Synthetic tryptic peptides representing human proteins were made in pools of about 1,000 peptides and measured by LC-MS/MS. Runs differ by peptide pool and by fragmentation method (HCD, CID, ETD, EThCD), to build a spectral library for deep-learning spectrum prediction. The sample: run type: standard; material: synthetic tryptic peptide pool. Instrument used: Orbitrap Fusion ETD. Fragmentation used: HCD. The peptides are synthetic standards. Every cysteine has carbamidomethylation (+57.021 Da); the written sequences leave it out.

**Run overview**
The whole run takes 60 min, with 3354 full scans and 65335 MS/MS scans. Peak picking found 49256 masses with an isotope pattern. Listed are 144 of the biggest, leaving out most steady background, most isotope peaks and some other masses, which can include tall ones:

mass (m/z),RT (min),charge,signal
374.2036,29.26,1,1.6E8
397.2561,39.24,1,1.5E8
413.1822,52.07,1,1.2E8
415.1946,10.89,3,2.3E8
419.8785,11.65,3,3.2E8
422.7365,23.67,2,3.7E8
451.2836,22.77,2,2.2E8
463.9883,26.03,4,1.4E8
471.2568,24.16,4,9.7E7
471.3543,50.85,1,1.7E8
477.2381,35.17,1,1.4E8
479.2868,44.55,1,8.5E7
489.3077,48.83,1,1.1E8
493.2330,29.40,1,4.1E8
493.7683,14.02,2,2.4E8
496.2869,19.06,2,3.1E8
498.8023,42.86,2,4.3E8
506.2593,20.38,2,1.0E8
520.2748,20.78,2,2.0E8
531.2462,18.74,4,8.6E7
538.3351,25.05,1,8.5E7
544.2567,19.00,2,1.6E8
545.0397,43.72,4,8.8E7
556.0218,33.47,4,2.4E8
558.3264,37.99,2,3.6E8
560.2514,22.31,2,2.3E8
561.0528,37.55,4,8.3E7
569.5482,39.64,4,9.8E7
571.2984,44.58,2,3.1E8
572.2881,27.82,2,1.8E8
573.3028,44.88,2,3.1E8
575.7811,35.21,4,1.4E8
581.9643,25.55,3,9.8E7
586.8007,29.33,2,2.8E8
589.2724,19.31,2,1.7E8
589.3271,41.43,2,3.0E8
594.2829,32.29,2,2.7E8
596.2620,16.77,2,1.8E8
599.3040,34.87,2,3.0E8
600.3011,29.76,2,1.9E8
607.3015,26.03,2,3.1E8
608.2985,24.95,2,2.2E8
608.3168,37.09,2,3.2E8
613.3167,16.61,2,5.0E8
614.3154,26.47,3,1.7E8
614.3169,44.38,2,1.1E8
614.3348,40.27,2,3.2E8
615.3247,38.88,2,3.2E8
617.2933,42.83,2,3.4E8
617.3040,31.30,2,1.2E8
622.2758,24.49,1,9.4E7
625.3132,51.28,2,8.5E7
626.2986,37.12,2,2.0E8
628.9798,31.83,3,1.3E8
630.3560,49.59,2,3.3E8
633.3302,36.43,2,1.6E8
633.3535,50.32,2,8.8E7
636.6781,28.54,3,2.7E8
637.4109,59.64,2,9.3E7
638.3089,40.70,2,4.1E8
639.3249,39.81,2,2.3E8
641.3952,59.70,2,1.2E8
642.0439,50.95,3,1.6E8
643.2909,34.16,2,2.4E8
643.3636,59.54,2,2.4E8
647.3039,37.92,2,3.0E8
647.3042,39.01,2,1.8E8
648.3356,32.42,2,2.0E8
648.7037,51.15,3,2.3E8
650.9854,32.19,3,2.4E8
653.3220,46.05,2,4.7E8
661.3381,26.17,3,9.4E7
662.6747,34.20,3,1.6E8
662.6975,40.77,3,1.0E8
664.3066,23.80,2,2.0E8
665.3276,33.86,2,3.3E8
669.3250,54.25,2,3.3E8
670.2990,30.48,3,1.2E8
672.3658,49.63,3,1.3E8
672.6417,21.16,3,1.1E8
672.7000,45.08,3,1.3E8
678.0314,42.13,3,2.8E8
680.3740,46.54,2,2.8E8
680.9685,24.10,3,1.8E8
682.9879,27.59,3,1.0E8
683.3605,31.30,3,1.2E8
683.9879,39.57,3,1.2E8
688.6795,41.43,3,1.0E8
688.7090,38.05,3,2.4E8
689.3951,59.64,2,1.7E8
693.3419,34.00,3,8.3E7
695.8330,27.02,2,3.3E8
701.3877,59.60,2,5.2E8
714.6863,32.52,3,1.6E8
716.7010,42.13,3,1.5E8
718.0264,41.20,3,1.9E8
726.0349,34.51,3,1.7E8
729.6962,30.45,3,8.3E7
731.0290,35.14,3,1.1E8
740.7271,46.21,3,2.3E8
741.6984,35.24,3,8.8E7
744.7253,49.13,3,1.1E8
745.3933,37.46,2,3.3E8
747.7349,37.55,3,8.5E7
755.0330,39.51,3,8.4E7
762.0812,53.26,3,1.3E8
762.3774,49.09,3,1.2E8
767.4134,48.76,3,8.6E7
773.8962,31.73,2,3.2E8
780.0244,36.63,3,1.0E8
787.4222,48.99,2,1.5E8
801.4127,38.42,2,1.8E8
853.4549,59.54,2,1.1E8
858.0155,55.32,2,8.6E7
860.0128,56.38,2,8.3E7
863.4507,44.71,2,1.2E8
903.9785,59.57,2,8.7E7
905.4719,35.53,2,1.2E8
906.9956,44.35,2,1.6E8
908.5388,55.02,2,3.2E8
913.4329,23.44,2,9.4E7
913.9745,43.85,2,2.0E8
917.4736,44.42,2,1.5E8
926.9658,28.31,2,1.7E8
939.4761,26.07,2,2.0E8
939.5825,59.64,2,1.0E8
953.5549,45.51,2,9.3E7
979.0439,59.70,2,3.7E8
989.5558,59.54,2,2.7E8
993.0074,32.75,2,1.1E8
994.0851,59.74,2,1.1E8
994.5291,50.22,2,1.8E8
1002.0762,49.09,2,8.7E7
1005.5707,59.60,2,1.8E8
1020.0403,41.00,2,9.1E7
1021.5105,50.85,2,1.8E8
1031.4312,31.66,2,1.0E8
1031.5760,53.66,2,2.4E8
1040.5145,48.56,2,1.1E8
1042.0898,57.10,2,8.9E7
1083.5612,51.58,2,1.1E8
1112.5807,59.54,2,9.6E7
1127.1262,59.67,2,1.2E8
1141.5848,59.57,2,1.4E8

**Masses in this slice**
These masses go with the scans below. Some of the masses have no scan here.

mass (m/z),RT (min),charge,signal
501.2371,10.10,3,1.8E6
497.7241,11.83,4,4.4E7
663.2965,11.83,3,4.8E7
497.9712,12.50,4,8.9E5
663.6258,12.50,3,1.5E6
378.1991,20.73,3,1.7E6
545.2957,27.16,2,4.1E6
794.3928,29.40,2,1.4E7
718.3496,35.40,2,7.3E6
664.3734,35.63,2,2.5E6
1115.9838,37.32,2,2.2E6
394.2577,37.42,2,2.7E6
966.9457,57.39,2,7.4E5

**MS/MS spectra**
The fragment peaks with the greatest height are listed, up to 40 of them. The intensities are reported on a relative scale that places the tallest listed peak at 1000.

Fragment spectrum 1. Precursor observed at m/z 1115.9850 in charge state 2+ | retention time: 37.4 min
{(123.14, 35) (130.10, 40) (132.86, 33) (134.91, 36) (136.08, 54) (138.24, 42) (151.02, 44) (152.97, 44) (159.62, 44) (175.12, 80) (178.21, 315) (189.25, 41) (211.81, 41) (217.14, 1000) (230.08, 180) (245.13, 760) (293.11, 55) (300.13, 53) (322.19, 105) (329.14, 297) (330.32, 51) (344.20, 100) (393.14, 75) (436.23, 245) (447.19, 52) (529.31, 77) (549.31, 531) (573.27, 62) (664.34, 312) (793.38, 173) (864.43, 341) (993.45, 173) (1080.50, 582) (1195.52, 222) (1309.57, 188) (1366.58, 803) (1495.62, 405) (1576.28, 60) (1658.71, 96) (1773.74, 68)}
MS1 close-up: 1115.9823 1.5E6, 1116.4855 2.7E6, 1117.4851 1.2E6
What it could be:
#1 MIVNDYEGNDSEAEDLNFR (99%)
Fragment annotation:
ion	m/z
Y immonium	136.08
y1	175.12
a2	217.14
ND internal	230.08
b2	245.13
YE internal	293.11
y2	322.19
VND internal	329.14
b3	344.20
NDY internal	393.14
y3	436.23
y4	549.31
b5	573.27
y5	664.34
y6	793.38
y7	864.43
y8	993.45
y9	1080.50
y10	1195.52
y11	1309.57
y12	1366.58
y13	1495.62
y14	1658.71
y15	1773.74

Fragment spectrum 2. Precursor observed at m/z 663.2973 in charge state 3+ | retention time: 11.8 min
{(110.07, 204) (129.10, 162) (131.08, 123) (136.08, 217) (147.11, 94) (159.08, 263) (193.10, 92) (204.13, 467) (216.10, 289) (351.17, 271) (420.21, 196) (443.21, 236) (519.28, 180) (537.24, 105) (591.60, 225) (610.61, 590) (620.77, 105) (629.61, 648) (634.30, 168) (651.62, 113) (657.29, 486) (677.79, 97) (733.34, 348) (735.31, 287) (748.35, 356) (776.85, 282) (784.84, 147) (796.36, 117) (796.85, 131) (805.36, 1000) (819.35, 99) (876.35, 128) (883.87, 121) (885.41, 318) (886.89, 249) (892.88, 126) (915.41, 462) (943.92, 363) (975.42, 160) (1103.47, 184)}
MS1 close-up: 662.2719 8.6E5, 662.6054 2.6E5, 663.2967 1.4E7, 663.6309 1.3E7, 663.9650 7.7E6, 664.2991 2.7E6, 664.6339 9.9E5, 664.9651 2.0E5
What it could be:
#1 TGGYGSHSEVQHNDVSEGK (99%)
Fragment annotation:
ion	m/z
H immonium	110.07
y1-H2O	129.10
a2	131.08
Y immonium	136.08
y1	147.11
b2	159.08
y2	204.13
b3	216.10
y4	420.21
y8^2	443.21
y5	519.28
y16^3	591.60
y17^3	610.61
b12^2	620.77
y18^3	629.61
y6	634.30
precursor-H2O^3	657.29
b13^2	677.79
y13^2	733.34
b14^2	735.31
y7	748.35
y14^2	776.85
b15^2	784.84
y15-H2O^2	796.36
y15-NH3^2	796.85
y15^2	805.36
b16-H2O^2	819.35
b9	876.35
b17-H2O^2	883.87
y8	885.41
y16^2	886.89
b17^2	892.88
y17^2	915.41
y18^2	943.92
b10	975.42
b11	1103.47

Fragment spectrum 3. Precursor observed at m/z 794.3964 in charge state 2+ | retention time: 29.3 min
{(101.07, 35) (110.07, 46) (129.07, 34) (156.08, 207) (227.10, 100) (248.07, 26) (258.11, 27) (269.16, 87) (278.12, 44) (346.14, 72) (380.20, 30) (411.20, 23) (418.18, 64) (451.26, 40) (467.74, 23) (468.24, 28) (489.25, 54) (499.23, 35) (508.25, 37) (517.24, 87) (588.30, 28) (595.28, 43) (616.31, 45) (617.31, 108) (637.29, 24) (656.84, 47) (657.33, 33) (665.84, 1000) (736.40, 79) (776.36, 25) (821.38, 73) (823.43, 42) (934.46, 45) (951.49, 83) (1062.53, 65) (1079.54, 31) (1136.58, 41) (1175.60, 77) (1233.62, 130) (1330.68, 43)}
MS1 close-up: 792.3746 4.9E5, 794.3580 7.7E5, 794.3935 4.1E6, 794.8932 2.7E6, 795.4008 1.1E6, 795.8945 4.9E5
What it could be:
#1 GAEPPGGAGASPELQLH (99%)
Fragment annotation:
ion	m/z
a2	101.07
H immonium	110.07
b2	129.07
y1	156.08
EP internal	227.10
b3	258.11
y2	269.16
y3-NH3	380.20
PGGAGA internal	411.20
y9-NH3^2	467.74
PELQ internal	468.24
y13^2	617.31
b8	637.29
y14-H2O^2	656.84
y14-NH3^2	657.33
y14^2	665.84
y6	736.40
y7	823.43
y9-NH3	934.46
y9	951.49
y11	1079.54
y12	1136.58
y13	1233.62
y14	1330.68

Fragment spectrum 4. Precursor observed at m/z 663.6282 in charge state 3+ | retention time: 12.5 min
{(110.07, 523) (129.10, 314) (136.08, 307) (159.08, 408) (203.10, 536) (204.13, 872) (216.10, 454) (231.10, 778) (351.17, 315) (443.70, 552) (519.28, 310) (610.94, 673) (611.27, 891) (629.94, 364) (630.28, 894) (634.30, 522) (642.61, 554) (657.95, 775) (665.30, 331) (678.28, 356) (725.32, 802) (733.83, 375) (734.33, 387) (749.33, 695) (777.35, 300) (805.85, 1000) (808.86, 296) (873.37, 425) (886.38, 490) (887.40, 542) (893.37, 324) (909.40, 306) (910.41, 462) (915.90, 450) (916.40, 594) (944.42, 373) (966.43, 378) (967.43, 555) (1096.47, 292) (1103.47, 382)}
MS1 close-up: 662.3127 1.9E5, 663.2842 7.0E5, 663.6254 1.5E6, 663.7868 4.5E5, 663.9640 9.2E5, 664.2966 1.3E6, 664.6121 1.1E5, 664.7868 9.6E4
Against scan 2, the neutral mass is about 0.99 Da heavier. The peaks in common include scan 2's b2, b3, b11, y2, y5 and y6. Moved by the same mass, divided by the ion's charge: scan 2's b13^2 to 678.28, b17^2 to 893.37, y7 to 749.33, y8 to 886.38, y8^2 to 443.70.
What it could be:
#1 TGGYGSHSEVQHN[Deamidated]DVSEGK (98%)
Fragment annotation:
ion	m/z
H immonium	110.07
y1-H2O	129.10
Y immonium	136.08
b2	159.08
y2	204.13
b3	216.10
y8^2	443.70
y5	519.28
y17^3	610.94
y17^3+i	611.27
y18^3	629.94
y6	634.30
precursor-NH3^3	657.95
y12^2	665.30
b13^2	678.28
y13-NH3^2	725.32
y13^2	733.83
y13^2+i	734.33
y7	749.33
y14^2	777.35
y15^2	805.85
y8	886.38
y16^2	887.40
b17^2	893.37
y17^2	915.90
y17^2+i	916.40
y18^2	944.42
y10-NH3	1096.47
b11	1103.47

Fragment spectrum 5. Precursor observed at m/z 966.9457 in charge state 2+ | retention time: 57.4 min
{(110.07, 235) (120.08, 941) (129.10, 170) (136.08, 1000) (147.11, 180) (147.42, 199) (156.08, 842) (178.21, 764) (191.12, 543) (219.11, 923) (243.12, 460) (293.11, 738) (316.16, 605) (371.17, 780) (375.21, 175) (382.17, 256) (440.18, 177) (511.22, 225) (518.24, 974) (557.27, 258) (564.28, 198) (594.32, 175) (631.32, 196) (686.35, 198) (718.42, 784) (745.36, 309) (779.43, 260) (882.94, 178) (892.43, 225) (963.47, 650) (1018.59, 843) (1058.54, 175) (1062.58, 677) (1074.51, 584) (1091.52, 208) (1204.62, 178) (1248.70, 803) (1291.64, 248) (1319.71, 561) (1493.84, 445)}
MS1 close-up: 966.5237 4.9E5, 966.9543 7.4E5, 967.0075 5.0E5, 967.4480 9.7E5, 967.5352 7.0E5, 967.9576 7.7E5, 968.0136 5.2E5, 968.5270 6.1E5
What it could be:
#1 AFYEMSLQAFNIFSQH (90%)
Fragment annotation:
ion	m/z
H immonium	110.07
F immonium	120.08
Y immonium	136.08
y1	156.08
a2	191.12
b2	219.11
YE internal	293.11
y3	371.17
FNI internal	375.21
b3	382.17
FYE internal	440.18
b4	511.22
y4	518.24
y5	631.32
y6	745.36
y7	892.43
y8	963.47
y9-NH3	1074.51
y9	1091.52
y10	1204.62
y11	1291.64

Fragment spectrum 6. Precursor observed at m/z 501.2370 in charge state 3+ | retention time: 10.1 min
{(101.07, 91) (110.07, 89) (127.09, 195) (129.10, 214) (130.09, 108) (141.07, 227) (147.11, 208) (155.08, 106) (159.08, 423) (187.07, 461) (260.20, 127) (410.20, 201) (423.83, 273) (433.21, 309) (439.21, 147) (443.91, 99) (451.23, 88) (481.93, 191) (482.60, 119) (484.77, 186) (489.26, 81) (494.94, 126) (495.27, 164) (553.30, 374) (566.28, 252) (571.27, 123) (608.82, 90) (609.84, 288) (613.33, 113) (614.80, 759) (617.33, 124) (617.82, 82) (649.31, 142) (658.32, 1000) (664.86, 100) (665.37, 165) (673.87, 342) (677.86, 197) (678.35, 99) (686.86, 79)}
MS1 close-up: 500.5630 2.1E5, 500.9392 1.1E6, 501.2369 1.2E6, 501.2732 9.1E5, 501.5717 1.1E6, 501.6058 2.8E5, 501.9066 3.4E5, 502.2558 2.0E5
What it could be:
#1 GESPTECKSHELK (99%)
Fragment annotation:
ion	m/z
H immonium	110.07
y1-H2O	129.10
y1-NH3	130.09
y1	147.11
a2	159.08
b2	187.07
y2	260.20
y10^3	410.20
y11^3	439.21
y7^2	451.23
y9^2	566.28
y5	613.33
y10^2	614.80
y11-H2O^2	649.31
y11^2	658.32

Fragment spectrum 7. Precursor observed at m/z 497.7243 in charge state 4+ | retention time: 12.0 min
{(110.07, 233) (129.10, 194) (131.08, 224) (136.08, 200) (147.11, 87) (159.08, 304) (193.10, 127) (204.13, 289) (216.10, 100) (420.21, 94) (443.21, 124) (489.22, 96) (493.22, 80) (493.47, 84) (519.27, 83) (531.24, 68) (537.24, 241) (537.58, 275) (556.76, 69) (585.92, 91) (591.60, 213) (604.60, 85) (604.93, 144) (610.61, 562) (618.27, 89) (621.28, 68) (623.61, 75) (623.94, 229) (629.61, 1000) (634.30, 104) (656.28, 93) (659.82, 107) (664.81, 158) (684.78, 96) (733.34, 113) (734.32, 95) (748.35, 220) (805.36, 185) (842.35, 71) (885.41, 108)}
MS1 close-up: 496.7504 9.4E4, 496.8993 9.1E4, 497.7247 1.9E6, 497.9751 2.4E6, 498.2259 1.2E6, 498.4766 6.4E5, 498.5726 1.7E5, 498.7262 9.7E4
Same neutral mass as scan 2, in a different charge state and at about the same time. Shared peaks include that scan's y7, y8, y8^2, y13^2, y15^2, y16^3, y17^3 and y18^3.
What it could be:
#1 TGGYGSHSEVQHNDVSEGK (99%)
Fragment annotation:
ion	m/z
H immonium	110.07
y1-H2O	129.10
a2	131.08
Y immonium	136.08
y1	147.11
b2	159.08
y2	204.13
b3	216.10
y4	420.21
y8^2	443.21
y13^3	489.22
precursor-H2O^4	493.22
precursor-NH3^4	493.47
y5	519.27
y15^3	537.24
y15^3+i	537.58
y10^2	556.76
y16^3	591.60
y17^3	610.61
y11^2	621.28
y18^3	629.61
y6	634.30
y12^2	664.81
y13^2	733.34
y7	748.35
y15^2	805.36
y8	885.41

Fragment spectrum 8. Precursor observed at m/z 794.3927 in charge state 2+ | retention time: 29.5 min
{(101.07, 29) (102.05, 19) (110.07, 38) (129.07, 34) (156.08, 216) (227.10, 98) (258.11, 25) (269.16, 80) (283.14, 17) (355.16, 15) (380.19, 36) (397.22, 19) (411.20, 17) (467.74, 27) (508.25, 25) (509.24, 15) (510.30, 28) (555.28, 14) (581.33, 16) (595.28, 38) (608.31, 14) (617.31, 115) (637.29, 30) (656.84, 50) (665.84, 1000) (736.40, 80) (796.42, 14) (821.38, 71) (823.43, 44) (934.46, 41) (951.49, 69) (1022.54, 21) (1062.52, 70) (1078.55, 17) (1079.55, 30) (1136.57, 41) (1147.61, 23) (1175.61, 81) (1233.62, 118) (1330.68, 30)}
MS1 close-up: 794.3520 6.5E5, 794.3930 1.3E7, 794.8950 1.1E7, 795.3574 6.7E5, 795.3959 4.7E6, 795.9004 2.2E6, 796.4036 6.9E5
Same precursor as scan 3 and at about the same time. Recurring here: scan 3's y7, y9, y11, y12, y13, y13^2, y14 and y14^2.
What it could be:
#1 GAEPPGGAGASPELQLH (99%)
Fragment annotation:
ion	m/z
a2	101.07
E immonium	102.05
H immonium	110.07
b2	129.07
y1	156.08
EP internal	227.10
b3	258.11
y2	269.16
PGGA internal	283.14
b4	355.16
y3-NH3	380.19
y3	397.22
PGGAGA internal	411.20
y9-NH3^2	467.74
b6	509.24
y4	510.30
PELQL internal	581.33
y13-H2O^2	608.31
y13^2	617.31
b8	637.29
y14-H2O^2	656.84
y14^2	665.84
y6	736.40
y7	823.43
y9-NH3	934.46
y9	951.49
y10	1022.54
y11-NH3	1062.52
y11	1079.55
y12	1136.57
y13	1233.62
y14	1330.68

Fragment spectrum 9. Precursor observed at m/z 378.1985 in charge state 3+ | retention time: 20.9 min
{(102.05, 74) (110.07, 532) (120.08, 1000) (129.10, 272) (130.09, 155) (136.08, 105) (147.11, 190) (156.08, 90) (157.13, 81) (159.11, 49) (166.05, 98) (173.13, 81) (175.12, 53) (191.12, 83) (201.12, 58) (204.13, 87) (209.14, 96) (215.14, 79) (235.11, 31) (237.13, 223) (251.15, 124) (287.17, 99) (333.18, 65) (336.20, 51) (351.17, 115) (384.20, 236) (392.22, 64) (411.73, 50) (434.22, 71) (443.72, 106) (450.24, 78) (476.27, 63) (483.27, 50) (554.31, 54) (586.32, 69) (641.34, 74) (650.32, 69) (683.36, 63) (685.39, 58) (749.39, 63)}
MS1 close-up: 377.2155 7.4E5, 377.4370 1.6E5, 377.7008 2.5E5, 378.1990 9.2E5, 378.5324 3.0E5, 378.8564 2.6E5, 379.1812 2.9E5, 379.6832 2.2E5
What it could be:
#1 FVHVAEVM[Oxidation]GK (99%)
Fragment annotation:
ion	m/z
E immonium	102.05
H immonium	110.07
F immonium	120.08
y1-H2O	129.10
y1-NH3	130.09
y1	147.11
y2	204.13
VH-CO internal	209.14
VH internal	237.13
y3-CH4SO	287.17
b6-H2O^2	333.18
VHV internal	336.20
y3	351.17
b3	384.20
y8-CH4SO^2	411.73
y8^2	443.72
y4	450.24
b4	483.27
b5	554.31
y6-CH4SO	586.32
y6	650.32
b6	683.36
y7-CH4SO	685.39
y7	749.39

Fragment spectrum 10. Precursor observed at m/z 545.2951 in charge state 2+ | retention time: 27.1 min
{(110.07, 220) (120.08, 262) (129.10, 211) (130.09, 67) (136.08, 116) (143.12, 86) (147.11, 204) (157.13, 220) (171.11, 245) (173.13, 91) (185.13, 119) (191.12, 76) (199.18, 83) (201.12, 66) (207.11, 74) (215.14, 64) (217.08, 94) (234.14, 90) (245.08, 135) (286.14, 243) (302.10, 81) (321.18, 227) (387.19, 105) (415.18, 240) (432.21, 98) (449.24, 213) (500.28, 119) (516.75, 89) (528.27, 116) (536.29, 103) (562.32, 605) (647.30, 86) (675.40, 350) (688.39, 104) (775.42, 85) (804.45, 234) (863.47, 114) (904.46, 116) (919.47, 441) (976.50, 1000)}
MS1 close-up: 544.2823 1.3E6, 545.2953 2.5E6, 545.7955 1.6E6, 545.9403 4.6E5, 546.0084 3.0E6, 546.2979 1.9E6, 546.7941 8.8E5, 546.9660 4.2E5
What it could be:
#1 LGDEILQSSK (99%)
Fragment annotation:
ion	m/z
y1-H2O	129.10
y1-NH3	130.09
a2	143.12
y1	147.11
b2	171.11
DE-CO internal	217.08
y2	234.14
DE internal	245.08
b3	286.14
GDE internal	302.10
y3	321.18
a4	387.19
b4	415.18
y4-NH3	432.21
y4	449.24
precursor-H2O^2	536.29
y5	562.32
y6	675.40
y7	804.45
y8	919.47
y9	976.50

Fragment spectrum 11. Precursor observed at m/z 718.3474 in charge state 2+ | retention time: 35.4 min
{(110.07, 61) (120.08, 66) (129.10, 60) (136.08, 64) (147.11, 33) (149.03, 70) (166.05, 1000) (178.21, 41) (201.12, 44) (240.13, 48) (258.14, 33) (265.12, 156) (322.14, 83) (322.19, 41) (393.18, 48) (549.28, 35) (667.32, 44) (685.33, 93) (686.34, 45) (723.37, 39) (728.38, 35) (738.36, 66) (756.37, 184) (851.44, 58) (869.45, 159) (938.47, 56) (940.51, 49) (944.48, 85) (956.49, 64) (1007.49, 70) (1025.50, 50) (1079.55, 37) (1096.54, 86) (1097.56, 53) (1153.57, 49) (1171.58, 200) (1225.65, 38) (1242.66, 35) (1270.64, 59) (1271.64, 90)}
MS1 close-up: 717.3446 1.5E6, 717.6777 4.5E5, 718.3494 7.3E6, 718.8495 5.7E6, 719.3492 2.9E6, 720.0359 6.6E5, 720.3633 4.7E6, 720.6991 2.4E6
What it could be:
#1 ETAFVHAISSAGVM[Oxidation] (98%)
Fragment annotation:
ion	m/z
H immonium	110.07
F immonium	120.08
y1	166.05
y2-CH4SO	201.12
y3-CH4SO	258.14
y2	265.12
y3	322.14
HAI internal	322.19
y4	393.18
b6-H2O	667.32
b6	685.33
precursor-CH4SO^2	686.34
a7	728.38
b7-H2O	738.36
b7	756.37
b8-H2O	851.44
b8	869.45
b9-H2O	938.47
b9	956.49
b10-H2O	1025.50
b11-H2O	1096.54
b11-H2O+i	1097.56
b12-H2O	1153.57
b12	1171.58
a13	1242.66
b13	1270.64
b13+i	1271.64

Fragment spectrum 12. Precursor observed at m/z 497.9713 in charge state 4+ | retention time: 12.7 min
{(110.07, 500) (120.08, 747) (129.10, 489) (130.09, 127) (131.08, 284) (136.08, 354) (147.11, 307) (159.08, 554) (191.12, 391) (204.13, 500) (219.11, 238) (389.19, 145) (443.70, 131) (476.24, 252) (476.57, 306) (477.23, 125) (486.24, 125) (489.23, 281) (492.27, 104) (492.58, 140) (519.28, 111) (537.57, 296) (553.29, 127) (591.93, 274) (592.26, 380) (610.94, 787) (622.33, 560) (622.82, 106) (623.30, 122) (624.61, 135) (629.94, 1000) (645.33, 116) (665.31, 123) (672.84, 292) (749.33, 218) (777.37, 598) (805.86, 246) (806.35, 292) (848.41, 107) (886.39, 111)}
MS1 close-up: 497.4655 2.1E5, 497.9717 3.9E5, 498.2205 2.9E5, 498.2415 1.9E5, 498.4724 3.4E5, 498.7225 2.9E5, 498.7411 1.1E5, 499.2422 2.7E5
The same neutral mass as scan 4, in a different charge state and at about the same time. Shared peaks include scan 4's y5, y7, y8, y8^2, y12^2, y15^2, y17^3 and y18^3.
What it could be:
#1 TGGYGSHSEVQHN[Deamidated]DVSEGK (95%)
Fragment annotation:
ion	m/z
H immonium	110.07
y1-H2O	129.10
y1-NH3	130.09
a2	131.08
Y immonium	136.08
y1	147.11
b2	159.08
y2	204.13
y8^2	443.70
y5	519.28
y15^3	537.57
y16^3	591.93
y16^3+i	592.26
y17^3	610.94
y18^3	629.94
y12^2	665.31
y7	749.33
y15^2	805.86
y15^2+i	806.35
y8	886.39

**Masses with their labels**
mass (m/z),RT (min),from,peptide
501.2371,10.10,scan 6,GESPTECKSHELK
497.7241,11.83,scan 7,TGGYGSHSEVQHNDVSEGK
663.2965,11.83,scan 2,TGGYGSHSEVQHNDVSEGK
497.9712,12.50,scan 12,TGGYGSHSEVQHN[Deamidated]DVSEGK
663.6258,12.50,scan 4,TGGYGSHSEVQHN[Deamidated]DVSEGK
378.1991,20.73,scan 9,FVHVAEVM[Oxidation]GK
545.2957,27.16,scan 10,LGDEILQSSK
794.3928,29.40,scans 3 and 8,GAEPPGGAGASPELQLH
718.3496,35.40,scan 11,ETAFVHAISSAGVM[Oxidation]
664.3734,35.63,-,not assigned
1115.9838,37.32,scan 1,MIVNDYEGNDSEAEDLNFR
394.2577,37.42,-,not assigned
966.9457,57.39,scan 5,AFYEMSLQAFNIFSQH